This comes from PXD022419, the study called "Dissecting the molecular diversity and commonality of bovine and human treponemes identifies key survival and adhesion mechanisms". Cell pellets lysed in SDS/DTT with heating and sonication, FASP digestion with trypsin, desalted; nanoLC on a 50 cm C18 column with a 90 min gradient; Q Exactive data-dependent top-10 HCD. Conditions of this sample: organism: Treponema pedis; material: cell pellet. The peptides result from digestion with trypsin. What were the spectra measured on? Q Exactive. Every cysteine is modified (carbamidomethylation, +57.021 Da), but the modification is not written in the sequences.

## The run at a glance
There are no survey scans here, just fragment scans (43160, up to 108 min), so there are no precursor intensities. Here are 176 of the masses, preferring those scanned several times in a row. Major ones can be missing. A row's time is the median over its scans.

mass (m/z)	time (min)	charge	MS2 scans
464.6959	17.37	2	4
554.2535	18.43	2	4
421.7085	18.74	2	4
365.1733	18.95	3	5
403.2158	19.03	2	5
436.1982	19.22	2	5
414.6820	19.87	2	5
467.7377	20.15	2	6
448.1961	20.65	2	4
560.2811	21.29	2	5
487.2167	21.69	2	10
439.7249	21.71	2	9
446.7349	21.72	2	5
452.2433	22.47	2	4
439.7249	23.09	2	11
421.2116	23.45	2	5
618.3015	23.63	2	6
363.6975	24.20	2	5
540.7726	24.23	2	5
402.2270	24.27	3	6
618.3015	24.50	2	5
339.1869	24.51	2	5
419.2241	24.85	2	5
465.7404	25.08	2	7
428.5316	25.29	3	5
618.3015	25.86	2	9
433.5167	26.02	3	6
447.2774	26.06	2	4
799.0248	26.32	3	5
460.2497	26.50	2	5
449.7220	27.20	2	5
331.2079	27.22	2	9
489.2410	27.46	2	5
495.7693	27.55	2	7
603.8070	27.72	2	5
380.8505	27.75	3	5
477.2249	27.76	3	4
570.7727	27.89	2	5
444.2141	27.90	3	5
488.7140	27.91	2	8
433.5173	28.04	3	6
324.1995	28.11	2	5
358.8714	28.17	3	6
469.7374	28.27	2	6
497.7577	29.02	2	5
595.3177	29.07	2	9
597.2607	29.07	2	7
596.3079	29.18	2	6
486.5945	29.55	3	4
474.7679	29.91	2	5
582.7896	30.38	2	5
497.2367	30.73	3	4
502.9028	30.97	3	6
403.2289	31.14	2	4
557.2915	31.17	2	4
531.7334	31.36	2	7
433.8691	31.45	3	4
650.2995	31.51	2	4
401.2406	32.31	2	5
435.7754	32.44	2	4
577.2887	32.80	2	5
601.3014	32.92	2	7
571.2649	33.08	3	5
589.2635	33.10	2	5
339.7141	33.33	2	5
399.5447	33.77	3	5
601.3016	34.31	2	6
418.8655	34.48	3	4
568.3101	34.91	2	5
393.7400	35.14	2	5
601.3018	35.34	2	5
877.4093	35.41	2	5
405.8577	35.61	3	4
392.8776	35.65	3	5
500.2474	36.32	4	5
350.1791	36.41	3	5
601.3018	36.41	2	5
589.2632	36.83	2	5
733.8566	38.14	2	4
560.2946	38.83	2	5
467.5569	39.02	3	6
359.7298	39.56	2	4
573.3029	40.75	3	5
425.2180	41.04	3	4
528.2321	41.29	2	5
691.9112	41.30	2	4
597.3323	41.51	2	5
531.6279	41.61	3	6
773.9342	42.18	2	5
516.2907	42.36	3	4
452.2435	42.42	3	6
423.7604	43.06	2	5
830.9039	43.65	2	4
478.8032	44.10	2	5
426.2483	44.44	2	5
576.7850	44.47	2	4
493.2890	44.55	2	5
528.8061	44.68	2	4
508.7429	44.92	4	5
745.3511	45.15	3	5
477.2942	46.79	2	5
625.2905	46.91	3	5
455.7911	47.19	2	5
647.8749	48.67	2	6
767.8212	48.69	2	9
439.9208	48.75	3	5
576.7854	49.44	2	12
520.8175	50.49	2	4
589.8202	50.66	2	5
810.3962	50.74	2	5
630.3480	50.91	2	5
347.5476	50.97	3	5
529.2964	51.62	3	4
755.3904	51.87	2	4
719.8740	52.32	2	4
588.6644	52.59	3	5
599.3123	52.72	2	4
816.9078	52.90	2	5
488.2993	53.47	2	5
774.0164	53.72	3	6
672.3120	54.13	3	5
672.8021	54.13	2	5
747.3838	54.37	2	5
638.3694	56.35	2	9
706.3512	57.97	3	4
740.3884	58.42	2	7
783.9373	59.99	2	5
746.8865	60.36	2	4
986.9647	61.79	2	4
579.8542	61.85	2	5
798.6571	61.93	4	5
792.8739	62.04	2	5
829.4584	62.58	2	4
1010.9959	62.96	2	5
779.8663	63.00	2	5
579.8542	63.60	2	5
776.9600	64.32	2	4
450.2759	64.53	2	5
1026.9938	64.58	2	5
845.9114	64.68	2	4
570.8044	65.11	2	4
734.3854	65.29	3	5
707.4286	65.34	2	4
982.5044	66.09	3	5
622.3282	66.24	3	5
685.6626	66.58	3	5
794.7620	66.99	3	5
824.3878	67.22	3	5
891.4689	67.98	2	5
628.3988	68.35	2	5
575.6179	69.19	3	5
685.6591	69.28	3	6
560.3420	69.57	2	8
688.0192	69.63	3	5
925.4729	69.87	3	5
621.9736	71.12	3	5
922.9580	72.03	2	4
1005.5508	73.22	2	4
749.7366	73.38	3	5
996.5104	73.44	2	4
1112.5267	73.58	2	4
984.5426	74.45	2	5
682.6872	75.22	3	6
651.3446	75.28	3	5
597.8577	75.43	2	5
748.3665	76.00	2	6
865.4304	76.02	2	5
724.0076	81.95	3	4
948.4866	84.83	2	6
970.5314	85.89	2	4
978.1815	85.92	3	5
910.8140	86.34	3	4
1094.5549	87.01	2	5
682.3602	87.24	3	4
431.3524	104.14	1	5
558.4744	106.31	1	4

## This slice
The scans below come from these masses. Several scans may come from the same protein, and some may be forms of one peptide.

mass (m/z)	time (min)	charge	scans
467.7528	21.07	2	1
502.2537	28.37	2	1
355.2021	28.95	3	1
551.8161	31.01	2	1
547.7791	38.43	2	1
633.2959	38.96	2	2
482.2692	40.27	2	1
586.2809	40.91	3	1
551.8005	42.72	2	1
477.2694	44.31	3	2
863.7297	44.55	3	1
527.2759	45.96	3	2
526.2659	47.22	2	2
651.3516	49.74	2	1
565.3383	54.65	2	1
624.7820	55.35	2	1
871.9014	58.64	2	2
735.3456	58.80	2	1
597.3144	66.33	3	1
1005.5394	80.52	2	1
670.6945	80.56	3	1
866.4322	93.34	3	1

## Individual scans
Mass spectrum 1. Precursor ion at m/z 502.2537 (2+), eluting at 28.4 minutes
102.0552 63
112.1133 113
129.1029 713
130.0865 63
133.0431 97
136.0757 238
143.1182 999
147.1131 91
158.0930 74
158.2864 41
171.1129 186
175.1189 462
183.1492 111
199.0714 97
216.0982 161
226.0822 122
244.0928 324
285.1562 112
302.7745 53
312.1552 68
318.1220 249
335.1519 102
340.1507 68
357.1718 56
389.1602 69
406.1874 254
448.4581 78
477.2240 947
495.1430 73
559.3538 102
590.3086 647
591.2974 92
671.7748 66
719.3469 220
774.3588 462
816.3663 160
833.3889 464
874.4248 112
Interpreted peaks:
- y1, 175.12
- y2, 335.15
- y3, 406.19
- y4, 477.22
- y5, 590.31
- y6, 719.35
- y7, 833.39
- b2, 171.11
- b3, 285.16
- y1-17, 158.09
- y2-17, 318.12
- y3-17, 389.16
- y7-17, 816.37
- a2, 143.12
- internal NE-28, 216.10
- internal NE-18, 226.08
- internal NE, 244.09
- Imm-E, 102.06
- Imm-C(cam), 133.04
Possible peptides:
  GINEIAACR | 99%

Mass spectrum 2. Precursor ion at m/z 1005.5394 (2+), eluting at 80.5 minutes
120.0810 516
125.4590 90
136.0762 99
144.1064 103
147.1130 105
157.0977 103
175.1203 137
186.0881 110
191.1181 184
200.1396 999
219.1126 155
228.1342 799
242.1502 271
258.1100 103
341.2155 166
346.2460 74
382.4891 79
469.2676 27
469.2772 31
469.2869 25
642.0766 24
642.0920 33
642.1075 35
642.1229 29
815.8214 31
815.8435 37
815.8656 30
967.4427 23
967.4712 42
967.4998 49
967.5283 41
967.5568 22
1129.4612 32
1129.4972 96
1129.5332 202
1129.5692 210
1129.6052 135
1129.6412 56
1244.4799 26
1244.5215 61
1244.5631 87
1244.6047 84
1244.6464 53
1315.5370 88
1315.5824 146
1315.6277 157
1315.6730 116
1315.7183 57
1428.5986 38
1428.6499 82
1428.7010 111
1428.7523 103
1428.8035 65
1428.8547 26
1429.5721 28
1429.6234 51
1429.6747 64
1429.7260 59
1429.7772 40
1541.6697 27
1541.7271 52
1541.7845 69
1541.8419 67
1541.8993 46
Interpreted peaks:
- y1, 175.12
- y10, 1129.57
- y11, 1244.60
- y12, 1315.63
- y13, 1428.70
- y14, 1541.78
- b2, 228.13
- b3, 341.22
- b4, 469.28
- a2, 200.14
- internal IQ, 242.15
- Imm-Y, 136.08
Possible peptides:
  NIIQLLADYGSNISGLYR | 90%

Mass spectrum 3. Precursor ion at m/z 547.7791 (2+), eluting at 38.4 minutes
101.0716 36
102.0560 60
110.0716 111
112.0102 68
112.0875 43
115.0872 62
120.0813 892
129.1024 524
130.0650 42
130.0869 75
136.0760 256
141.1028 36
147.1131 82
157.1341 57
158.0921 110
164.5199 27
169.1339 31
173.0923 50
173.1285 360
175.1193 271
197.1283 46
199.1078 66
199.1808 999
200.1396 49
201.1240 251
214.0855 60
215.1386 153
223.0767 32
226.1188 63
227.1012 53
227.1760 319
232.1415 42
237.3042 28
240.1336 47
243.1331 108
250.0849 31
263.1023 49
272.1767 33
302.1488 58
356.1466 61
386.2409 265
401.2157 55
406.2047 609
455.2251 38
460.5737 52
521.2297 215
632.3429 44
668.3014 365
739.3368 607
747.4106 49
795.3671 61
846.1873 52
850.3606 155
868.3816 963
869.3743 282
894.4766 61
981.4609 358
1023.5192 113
Interpreted peaks:
- y1, 175.12
- y2, 232.14
- y4, 406.20
- y5, 521.23
- y6, 668.30
- y7, 739.34
- y8, 868.38
- y9, 981.46
- b2, 227.18
- y1-17, 158.09
- y3-17, 302.15
- a2, 199.18
- internal LE-28, 215.14
- internal LE, 243.13
- internal FD, 263.10
- Imm-E, 102.06
- Imm-R-17, 112.09
- Imm-F, 120.08
Possible peptides:
  ILEAFDSSGR | 99%

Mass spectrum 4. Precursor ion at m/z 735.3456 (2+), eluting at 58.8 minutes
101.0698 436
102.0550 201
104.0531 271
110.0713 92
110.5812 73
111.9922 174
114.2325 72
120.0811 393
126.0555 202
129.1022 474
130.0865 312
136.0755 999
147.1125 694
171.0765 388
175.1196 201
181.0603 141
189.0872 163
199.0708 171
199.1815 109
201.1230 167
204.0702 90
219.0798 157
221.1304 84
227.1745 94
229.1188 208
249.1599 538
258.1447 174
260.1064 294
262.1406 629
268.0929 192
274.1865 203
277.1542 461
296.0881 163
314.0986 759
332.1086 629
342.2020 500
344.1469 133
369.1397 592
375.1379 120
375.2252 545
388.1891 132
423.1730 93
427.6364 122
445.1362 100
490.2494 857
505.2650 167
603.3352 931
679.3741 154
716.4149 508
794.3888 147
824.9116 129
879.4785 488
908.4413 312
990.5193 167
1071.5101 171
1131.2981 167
Interpreted peaks:
- y1, 147.11
- y2, 262.14
- y3, 375.23
- y4, 490.25
- y5, 603.34
- y6, 716.41
- y7, 879.48
- b3, 332.11
- y1-18, 129.10
- y1-17, 130.09
- y8-17, 990.52
- b2-18, 199.07
- b3-18, 314.10
- b4-18, 445.14
- a1, 102.06
- a2, 189.09
- internal IL-28, 199.18
- internal LD-28, 201.12
- internal IL, 227.17
- internal LD, 229.12
- internal YI-28, 249.16
- internal MQ, 260.11
- internal YI, 277.15
- internal ILD, 342.20
- internal DLD, 344.15
- internal YILD, 505.27
- Imm-Q, 101.07
- Imm-M, 104.05
- Imm-Y, 136.08
Possible peptides:
  ESDMQYILDLDK | 99%

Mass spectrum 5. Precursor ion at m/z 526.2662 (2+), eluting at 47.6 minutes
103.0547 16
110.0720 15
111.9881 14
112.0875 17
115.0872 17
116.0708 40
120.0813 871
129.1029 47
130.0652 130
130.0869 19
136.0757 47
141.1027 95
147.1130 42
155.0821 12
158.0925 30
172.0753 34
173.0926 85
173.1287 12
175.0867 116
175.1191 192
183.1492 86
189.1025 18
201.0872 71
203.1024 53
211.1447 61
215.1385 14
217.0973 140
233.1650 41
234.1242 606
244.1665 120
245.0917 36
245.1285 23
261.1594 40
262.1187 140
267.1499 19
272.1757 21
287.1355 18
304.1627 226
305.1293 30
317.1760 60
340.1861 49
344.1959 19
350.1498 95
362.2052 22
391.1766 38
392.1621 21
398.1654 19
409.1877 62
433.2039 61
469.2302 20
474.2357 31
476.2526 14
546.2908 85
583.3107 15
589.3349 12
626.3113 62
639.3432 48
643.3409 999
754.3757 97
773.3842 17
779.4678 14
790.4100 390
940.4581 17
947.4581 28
Interpreted peaks:
- y1, 175.12
- y2, 304.16
- y3, 433.20
- y4, 546.29
- y5, 643.34
- y6, 790.41
- b2, 262.12
- b3, 409.19
- y1-17, 158.09
- y2-17, 287.14
- y5-17, 626.31
- y6-17, 773.38
- b2-17, 245.09
- b3-18, 391.18
- b3-17, 392.16
- a2, 234.12
- internal PL-28, 183.15
- internal PL, 211.14
- internal FP, 245.13
- internal PLE, 340.19
- internal PLEE, 469.23
- Imm-R-17, 112.09
- Imm-F, 120.08
Possible peptides:
  NFFPLEER | 99%

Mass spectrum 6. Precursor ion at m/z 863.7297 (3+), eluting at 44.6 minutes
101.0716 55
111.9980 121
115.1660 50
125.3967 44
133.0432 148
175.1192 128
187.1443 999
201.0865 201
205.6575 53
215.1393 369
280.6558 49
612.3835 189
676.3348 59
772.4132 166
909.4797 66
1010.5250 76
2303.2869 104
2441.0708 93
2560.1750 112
Interpreted peaks:
- y1, 175.12
- y6, 612.38
- y7, 772.41
- y8, 909.48
- y9, 1010.53
- b2, 215.14
- a2, 187.14
- internal AE, 201.09
- Imm-Q, 101.07
- Imm-C(cam), 133.04
Possible peptides:
  TIAEADCSLCGQCITHCPVGALR | 90%

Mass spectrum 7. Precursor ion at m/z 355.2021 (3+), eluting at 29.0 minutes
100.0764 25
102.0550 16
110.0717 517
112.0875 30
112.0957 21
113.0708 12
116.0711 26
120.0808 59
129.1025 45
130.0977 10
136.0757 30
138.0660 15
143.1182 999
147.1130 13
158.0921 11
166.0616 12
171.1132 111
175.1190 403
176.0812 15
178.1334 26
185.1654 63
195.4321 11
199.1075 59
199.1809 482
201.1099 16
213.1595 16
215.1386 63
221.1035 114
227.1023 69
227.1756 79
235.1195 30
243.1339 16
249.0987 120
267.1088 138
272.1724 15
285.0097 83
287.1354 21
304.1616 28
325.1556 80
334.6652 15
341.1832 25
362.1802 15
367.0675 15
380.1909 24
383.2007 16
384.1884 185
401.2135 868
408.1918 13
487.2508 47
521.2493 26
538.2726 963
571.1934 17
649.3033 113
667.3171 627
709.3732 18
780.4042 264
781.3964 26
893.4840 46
Interpreted peaks:
- y1, 175.12
- y2, 304.16
- y3, 401.21
- y3^2+, 201.11
- y4, 538.27
- y5, 667.32
- y6, 780.40
- y7, 893.48
- b2, 171.11
- y1-17, 158.09
- y2-17, 287.14
- y3-18, 383.20
- y3-17, 384.19
- y4-17, 521.25
- y5-18, 649.30
- y5-18^2+, 325.16
- a2, 143.12
- internal VL-28, 185.17
- internal PE-28, 199.11
- internal LI-28, 199.18
- internal VL, 213.16
- internal IE-28, 215.14
- internal PE, 227.10
- internal LI, 227.18
- internal HP, 235.12
- internal IE, 243.13
- internal EH-18, 249.10
- internal EH, 267.11
- internal IEH-18, 362.18
- internal IEH, 380.19
- Imm-E, 102.06
- Imm-H, 110.07
- Imm-R-17, 112.09
Possible peptides:
  AVLIEHPER | 99%

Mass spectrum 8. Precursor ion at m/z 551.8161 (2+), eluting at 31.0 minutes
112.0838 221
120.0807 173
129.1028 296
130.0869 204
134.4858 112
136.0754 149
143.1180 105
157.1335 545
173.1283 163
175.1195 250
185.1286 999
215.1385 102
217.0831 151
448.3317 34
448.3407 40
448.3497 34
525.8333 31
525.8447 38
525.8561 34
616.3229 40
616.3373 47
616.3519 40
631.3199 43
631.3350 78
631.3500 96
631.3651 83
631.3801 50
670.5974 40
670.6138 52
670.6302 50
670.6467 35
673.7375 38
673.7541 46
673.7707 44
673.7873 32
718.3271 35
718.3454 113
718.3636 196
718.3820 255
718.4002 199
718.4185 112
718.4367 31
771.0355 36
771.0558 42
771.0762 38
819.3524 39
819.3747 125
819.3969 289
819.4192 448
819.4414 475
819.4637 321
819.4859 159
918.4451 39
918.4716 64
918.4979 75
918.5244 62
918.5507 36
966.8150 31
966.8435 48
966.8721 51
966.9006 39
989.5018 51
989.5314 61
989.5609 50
Interpreted peaks:
- y1, 175.12
- y6, 631.35
- y7, 718.38
- y8, 819.44
- y9, 918.50
- y10, 989.53
- b2, 185.13
- a2, 157.13
Possible peptides:
  IAVTSGLANTR | 99%

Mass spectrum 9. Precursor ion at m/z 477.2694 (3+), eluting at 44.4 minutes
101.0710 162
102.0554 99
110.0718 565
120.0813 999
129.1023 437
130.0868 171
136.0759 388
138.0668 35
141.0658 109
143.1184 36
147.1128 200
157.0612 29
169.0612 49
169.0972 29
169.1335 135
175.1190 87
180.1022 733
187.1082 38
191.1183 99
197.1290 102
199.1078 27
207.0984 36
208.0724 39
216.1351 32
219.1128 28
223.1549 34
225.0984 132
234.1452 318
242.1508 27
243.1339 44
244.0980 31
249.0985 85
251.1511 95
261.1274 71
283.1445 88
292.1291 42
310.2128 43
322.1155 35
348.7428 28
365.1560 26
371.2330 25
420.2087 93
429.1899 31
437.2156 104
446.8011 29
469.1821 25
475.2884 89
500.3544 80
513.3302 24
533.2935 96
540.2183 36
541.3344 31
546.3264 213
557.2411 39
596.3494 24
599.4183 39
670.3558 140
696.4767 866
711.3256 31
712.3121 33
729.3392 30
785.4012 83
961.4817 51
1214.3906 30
Interpreted peaks:
- y1, 147.11
- y4, 475.29
- y5, 546.33
- b3, 371.23
- b5, 541.33
- b7, 785.40
- y1-18, 129.10
- y1-17, 130.09
- Imm-Q, 101.07
- Imm-E, 102.06
Possible peptides:
  KIEGLEDVASQLK | 90%

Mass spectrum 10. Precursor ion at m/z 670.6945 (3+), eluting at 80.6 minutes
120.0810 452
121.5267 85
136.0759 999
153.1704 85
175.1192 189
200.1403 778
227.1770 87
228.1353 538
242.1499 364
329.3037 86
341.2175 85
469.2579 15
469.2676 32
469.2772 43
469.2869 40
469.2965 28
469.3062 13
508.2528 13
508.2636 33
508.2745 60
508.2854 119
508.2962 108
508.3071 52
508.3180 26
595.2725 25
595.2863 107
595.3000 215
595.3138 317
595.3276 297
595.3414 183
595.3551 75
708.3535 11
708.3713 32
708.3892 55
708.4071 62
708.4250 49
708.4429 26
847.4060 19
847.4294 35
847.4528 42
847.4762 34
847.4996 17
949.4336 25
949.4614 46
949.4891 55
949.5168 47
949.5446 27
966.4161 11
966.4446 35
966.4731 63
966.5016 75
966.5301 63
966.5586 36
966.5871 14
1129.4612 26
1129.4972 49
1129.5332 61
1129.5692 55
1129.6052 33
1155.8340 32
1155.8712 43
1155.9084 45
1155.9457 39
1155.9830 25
Same neutral mass as scan 2, at another charge and at about the same time. The peaks in common include scan 2's b2, b3, b4, y1 and y10.
Interpreted peaks:
- y1, 175.12
- y4, 508.29
- y5, 595.31
- y6, 708.41
- y9, 966.50
- y10, 1129.57
- b2, 228.14
- b3, 341.22
- b4, 469.28
- y9-17, 949.46
- a2, 200.14
- internal II, 227.18
- internal IQ, 242.15
- Imm-Y, 136.08
Possible peptides:
  NIIQLLADYGSNISGLYR | 99%

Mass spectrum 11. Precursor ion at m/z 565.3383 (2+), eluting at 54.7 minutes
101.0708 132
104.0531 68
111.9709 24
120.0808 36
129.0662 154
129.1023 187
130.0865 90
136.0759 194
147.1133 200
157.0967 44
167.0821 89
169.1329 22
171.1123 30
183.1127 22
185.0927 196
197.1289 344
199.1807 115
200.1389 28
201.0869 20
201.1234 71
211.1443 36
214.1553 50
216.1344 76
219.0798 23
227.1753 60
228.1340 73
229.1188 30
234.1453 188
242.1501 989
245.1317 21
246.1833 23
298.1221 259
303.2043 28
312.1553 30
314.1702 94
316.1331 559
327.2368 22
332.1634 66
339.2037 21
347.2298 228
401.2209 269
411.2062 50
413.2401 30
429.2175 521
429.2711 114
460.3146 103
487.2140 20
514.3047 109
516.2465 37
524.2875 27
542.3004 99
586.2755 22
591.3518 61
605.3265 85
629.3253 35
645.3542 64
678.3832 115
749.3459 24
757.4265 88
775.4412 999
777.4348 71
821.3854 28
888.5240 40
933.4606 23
Interpreted peaks:
- y1, 147.11
- y2, 234.15
- y3, 347.23
- y4, 460.31
- y5, 591.35
- y6, 678.38
- y7, 775.44
- y8, 888.52
- b2, 129.07
- b3, 242.15
- y1-18, 129.10
- y1-17, 130.09
- y2-18, 216.13
- y7-18, 757.43
- a2, 101.07
- a3, 214.16
- internal PS-28, 157.10
- internal PS-18, 167.08
- internal LS-18, 183.11
- internal PS, 185.09
- internal LL-28, 199.18
- internal LS, 201.12
- internal LP, 211.14
- internal SM, 219.08
- internal LL, 227.18
- internal MI, 245.13
- internal PSM-18, 298.12
- internal PSM, 316.13
- internal SMI, 332.16
- internal LPSM, 429.22
- internal PSMIL, 542.30
- Imm-M, 104.05
Possible peptides:
  GALLPSMILSK | 99%
Probably mixed in: KGEGDVYALINLDGVK, 3+, precursor 564.31. Ions: y2 246.18, y3 303.20, b5 487.21, y6 645.35, b7 749.35

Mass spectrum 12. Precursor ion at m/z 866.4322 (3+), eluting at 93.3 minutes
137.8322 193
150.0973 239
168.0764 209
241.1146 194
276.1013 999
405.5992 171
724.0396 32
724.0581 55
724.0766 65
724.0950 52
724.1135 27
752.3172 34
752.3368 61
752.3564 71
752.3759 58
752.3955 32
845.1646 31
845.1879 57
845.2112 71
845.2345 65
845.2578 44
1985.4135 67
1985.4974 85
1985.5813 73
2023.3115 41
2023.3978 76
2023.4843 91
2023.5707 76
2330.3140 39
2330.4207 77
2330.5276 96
Interpreted peaks: no ion series assigned
Possible peptides: unidentified

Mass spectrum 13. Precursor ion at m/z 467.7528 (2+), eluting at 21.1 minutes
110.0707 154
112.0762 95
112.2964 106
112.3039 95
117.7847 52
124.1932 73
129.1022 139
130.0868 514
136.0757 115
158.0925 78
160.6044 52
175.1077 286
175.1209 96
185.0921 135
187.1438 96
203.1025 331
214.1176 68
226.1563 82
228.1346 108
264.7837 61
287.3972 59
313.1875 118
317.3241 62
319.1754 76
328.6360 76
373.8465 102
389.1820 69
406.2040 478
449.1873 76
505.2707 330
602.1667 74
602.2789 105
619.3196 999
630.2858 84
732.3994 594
Interpreted peaks:
- y1, 175.12
- y3, 319.18
- y4, 406.20
- y5, 505.27
- y6, 619.32
- y7, 732.40
- b2, 203.10
- y1-17, 158.09
- y4-17, 389.18
- y6-17, 602.28
- b2-18, 185.09
- a2, 175.11
- internal NV, 214.12
- internal IN, 228.13
Possible peptides:
  TTINVSGSR | 99%

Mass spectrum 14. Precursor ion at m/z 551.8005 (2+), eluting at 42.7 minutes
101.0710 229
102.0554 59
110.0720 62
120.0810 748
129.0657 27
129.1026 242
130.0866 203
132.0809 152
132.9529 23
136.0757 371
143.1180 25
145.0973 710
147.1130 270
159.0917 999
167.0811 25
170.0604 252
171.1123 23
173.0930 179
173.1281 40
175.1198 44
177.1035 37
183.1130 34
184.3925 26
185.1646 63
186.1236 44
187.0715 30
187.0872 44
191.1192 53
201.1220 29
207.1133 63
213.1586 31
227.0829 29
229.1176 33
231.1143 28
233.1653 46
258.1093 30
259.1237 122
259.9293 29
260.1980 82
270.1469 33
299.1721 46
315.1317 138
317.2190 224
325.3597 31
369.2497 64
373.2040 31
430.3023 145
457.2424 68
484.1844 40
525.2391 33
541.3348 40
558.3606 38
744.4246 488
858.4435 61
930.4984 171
Interpreted peaks:
- y1, 147.11
- y2, 260.20
- y3, 317.22
- y4, 430.30
- y5, 558.36
- y7, 744.42
- y8, 930.50
- b2, 173.09
- y1-18, 129.10
- y1-17, 130.09
- y5-17, 541.33
- y8-17^2+, 457.24
- a2, 145.10
- internal IG-28, 143.12
- internal IG, 171.11
- internal GE, 187.07
- internal EQ, 258.11
- internal QIG, 299.17
- internal GEQ, 315.13
- Imm-Q, 101.07
- Imm-E, 102.06
- Imm-W, 159.09
Possible peptides:
  TAWGEQIGLK | 99%

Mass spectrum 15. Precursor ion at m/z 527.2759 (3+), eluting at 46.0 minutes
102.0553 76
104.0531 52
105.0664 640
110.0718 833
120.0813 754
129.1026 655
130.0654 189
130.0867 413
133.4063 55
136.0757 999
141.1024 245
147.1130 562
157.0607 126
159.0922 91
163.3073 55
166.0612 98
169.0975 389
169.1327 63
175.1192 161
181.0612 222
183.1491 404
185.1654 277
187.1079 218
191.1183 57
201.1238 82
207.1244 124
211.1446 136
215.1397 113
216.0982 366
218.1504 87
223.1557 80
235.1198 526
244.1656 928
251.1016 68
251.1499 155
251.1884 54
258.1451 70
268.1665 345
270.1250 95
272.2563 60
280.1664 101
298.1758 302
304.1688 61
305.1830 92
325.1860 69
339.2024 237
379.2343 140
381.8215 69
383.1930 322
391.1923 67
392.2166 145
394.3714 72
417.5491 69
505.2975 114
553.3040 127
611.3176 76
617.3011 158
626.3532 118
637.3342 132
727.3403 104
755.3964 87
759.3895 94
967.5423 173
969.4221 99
Interpreted peaks:
- y1, 147.11
- y2, 218.15
- y3, 305.18
- y4, 392.22
- y5, 505.30
- y7, 755.40
- y9, 967.54
- b2, 216.10
- y1-18, 129.10
- y1-17, 130.09
- y2-17, 201.12
- Imm-H, 110.07
- Imm-Y, 136.08
Possible peptides:
  SQYPHLVSYLSSAK | 99%

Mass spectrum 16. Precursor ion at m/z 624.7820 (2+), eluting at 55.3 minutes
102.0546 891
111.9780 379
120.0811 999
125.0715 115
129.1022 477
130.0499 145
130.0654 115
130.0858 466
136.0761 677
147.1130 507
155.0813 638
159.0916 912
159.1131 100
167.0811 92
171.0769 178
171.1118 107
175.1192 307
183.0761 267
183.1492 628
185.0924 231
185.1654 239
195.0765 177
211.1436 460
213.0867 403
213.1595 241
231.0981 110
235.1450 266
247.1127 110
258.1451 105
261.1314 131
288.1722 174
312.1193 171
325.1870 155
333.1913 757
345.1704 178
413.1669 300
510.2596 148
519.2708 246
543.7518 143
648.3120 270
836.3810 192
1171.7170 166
Interpreted peaks:
- y1, 147.11
- y2, 333.19
- y3, 519.27
- y4, 648.31
- b2, 183.08
- b3, 312.12
- b4, 413.17
- y1-18, 129.10
- y1-17, 130.09
- a2, 155.08
- Imm-E, 102.05
- Imm-W, 159.09
Possible peptides:
  (-17.03)-QAETSTEWWK | 99%

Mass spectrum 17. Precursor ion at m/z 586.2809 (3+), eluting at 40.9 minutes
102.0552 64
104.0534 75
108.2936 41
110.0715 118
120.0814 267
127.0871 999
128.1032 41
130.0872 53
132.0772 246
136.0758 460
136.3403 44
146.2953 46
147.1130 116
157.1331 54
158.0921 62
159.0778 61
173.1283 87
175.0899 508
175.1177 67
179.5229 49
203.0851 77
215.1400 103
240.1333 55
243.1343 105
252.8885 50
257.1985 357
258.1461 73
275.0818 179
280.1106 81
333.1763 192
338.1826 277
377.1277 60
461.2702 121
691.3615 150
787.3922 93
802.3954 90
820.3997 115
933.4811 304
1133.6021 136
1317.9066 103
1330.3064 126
Interpreted peaks:
- y1, 147.11
- y3, 333.18
- y4, 461.27
- y6, 691.36
- y7, 820.40
- y8, 933.48
- y10, 1133.60
- b2, 203.09
- y1-17, 130.09
- y2-18, 258.15
- y7-18, 802.40
- a2, 175.09
- Imm-E, 102.06
- Imm-M, 104.05
- Imm-F, 120.08
Possible peptides:
  AMNCFSILETEKGEK | 99%

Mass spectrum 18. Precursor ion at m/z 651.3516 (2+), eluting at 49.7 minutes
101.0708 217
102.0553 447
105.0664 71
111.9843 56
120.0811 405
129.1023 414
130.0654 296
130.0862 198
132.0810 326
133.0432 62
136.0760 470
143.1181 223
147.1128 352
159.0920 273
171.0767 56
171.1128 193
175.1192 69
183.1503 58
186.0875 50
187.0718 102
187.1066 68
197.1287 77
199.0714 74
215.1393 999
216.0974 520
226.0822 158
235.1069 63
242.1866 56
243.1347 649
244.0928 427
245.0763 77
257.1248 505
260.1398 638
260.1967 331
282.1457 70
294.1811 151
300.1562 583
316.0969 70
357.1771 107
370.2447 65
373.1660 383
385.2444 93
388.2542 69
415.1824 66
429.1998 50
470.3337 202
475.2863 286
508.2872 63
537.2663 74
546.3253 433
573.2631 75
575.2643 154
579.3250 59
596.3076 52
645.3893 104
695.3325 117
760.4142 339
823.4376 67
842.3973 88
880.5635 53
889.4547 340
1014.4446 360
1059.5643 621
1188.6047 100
Against scan 9, the neutral mass is about 128.10 Da lighter. Shared peaks include that scan's y1, y4 and y5. Shifted by that mass: that scan's b3 to 243.13 (b2 here).
Interpreted peaks:
- y1, 147.11
- y2, 260.20
- y3, 388.25
- y4, 475.29
- y5, 546.33
- y6, 645.39
- y7, 760.41
- y8, 889.45
- y10, 1059.56
- y11, 1188.60
- b2, 243.13
- b3, 300.16
- y1-18, 129.10
- y1-17, 130.09
- y2-18, 242.19
- y3-18, 370.24
- b3-18, 282.15
- a2, 215.14
- internal GLED, 415.18
- internal EGLE, 429.20
- Imm-Q, 101.07
- Imm-E, 102.06
Possible peptides:
  IEGLEDVASQLK | 99%
Probably mixed in: TWGDFSANEFK, 2+, precursor 651.30. Ions: y2 294.18, y4 537.27, y6 695.33, y7 842.40, y9 1014.44

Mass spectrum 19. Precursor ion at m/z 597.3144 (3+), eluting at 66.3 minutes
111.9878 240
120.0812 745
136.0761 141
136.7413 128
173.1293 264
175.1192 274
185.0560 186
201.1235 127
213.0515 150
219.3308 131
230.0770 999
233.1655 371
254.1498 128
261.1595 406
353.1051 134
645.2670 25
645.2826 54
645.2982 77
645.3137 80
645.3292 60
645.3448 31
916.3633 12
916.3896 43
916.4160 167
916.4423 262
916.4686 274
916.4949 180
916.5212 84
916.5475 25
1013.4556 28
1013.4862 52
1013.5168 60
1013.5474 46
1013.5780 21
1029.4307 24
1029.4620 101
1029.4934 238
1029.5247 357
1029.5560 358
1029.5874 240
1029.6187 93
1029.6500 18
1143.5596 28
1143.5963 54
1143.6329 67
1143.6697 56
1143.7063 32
Interpreted peaks:
- y1, 175.12
- y5, 645.31
- y8, 916.47
- y9, 1029.56
- y11^2+, 645.34
- b2, 230.08
- b2-17, 213.05
- Imm-F, 120.08
Possible peptides:
  DNASIFILGTIHFADR | 90%

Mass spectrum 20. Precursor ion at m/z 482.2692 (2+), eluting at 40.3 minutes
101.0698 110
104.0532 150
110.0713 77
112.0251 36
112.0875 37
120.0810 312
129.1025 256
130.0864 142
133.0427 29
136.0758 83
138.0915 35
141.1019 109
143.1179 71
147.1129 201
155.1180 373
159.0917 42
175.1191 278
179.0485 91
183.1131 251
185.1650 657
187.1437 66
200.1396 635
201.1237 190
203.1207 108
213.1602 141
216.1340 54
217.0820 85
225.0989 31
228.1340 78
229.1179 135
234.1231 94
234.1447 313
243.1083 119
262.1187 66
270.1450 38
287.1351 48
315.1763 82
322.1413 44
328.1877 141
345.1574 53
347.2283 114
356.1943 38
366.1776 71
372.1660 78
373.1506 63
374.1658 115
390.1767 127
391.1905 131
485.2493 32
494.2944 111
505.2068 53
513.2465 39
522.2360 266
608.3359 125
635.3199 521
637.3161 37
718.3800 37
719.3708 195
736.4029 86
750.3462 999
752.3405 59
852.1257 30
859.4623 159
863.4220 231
Interpreted peaks:
- y1, 147.11
- y2, 234.14
- y3, 347.23
- y4, 494.29
- y5, 608.34
- y6, 736.40
- b2, 228.13
- b3, 356.19
- y1-18, 129.10
- y1-17, 130.09
- y2-18, 216.13
- y6-18, 718.38
- y6-17, 719.37
- a2, 200.14
- internal QNF, 390.18
- Imm-Q, 101.07
- Imm-F, 120.08
Possible peptides:
  NLQNFLSK | 99%
Probably mixed in: VLDLMSER, 2+, precursor 481.75. Ions: y1 175.12, b2 213.16, b3 328.19, y3 391.19, y4 522.24, y5 635.32, y6 750.35

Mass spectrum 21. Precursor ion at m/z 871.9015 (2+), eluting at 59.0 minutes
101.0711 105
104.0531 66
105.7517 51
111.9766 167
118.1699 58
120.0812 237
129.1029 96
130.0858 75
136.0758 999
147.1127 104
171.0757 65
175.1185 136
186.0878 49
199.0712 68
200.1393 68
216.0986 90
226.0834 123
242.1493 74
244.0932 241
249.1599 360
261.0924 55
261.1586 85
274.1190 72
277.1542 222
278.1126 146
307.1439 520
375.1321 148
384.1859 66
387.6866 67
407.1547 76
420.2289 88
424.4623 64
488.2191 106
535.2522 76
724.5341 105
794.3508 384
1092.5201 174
Interpreted peaks:
- y1, 147.11
- y2, 307.14
- y3, 420.23
- y4, 535.25
- y6, 794.35
- y9, 1092.52
- b2, 277.15
- y1-18, 129.10
- y1-17, 130.09
- a2, 249.16
- internal GQ, 186.09
- internal NE-28, 216.10
- internal NE-18, 226.08
- internal QL, 242.15
- internal NE, 244.09
- internal EM, 261.09
- internal YN, 278.11
- internal NEM, 375.13
- internal YNE, 407.15
- internal LMQD, 488.22
- Imm-Q, 101.07
- Imm-M, 104.05
- Imm-Y, 136.08
Possible peptides:
  LYNEMGQLMQDICK | 99%

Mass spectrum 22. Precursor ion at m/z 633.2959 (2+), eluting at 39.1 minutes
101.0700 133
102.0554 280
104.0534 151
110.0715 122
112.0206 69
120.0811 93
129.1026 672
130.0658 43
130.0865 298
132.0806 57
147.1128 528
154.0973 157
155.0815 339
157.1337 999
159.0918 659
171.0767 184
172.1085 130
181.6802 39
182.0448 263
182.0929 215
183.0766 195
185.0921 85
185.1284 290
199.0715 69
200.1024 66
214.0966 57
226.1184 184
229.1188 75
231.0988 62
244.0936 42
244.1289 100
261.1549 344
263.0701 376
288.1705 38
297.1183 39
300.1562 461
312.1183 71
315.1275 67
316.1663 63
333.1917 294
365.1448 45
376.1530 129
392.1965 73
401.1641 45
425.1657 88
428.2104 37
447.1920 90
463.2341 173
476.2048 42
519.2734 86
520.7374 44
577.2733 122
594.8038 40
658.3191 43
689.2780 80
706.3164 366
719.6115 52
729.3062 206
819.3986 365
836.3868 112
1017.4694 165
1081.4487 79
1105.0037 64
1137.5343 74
Against scan 16, the neutral mass is about 17.03 Da heavier. Shared peaks include that scan's y1, y2 and y3. Shifted by that mass: that scan's b2 to 200.10.
Interpreted peaks:
- y1, 147.11
- y2, 333.19
- y3, 519.27
- y6, 836.39
- y9, 1137.53
- b2, 200.10
- y1-18, 129.10
- y1-17, 130.09
- y2-17, 316.17
- b2-18, 182.09
- b2-17, 183.08
- b3-17, 312.12
- b7-18, 729.31
- a1, 101.07
- a2, 172.11
- Imm-E, 102.06
- Imm-W, 159.09
Possible peptides:
  QAETSTEWWK | 99%

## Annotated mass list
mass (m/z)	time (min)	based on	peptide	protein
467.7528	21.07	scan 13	TTINVSGSR	Fe-hydrogenase (S6A1L8)
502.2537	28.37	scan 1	GINEIAACR	Fe-hydrogenase (S6A1L8)
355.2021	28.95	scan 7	AVLIEHPER	Lipoprotein (S6A876)
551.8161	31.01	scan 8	IAVTSGLANTR	Fe-hydrogenase (S6A1L8)
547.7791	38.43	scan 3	ILEAFDSSGR	Lipoprotein (S6A876)
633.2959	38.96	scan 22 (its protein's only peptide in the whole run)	QAETSTEWWK	secG (rests on one peptide)
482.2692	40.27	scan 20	NLQNFLSK	Lipoprotein (S6A876)
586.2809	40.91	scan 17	AMNCFSILETEKGEK	Phosphoribosyl transferase (S6A0T5)
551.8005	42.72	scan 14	TAWGEQIGLK	Fe-hydrogenase (S6A1L8)
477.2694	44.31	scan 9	KIEGLEDVASQLK	Lipoprotein (S6A876)
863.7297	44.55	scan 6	TIAEADCSLCGQCITHCPVGALR	Fe-hydrogenase (S6A1L8)
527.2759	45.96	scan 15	SQYPHLVSYLSSAK	Fe-hydrogenase (S6A1L8)
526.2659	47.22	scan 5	NFFPLEER	Lipoprotein (S6A876)
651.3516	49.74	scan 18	IEGLEDVASQLK	Lipoprotein (S6A876)
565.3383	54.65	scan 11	GALLPSMILSK	Phosphoribosyl transferase (S6A0T5)
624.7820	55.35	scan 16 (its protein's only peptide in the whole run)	(-17.03)-QAETSTEWWK	secG (rests on one peptide)
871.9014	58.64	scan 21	LYNEMGQLMQDICK	Phosphoribosyl transferase (S6A0T5)
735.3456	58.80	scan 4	ESDMQYILDLDK	Phosphoribosyl transferase (S6A0T5)
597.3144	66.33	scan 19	DNASIFILGTIHFADR	Lipoprotein (S6A876)
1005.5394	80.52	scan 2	NIIQLLADYGSNISGLYR	Phosphoribosyl transferase (S6A0T5)
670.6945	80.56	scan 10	NIIQLLADYGSNISGLYR	Phosphoribosyl transferase (S6A0T5)
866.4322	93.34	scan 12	unknown	-

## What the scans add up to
- Scans 1, 6, 8, 13, 14 and 15: 6 peptides of Fe-hydrogenase (TPE_2309, S6A1L8, Treponema pedis). These scans cover residues 38-46, 173-204, 233-242, 309-322 and 473-483 of its 598 residues.
- Scans 2, 4, 10, 11, 17 and 21: 5 peptides of Phosphoribosyl transferase (TPE_1884, S6A0T5, Treponema pedis). These scans cover residues 33-47, 58-71, 171-181, 208-219 and 323-340 of its 353 residues.
- Scans 3, 5, 7, 9, 18, 19 and 20: 7 peptides of Lipoprotein (TPE_0848, S6A876, Treponema pedis). These scans cover residues 36-44, 52-85, 118-125 and 183-195 of its 315 residues.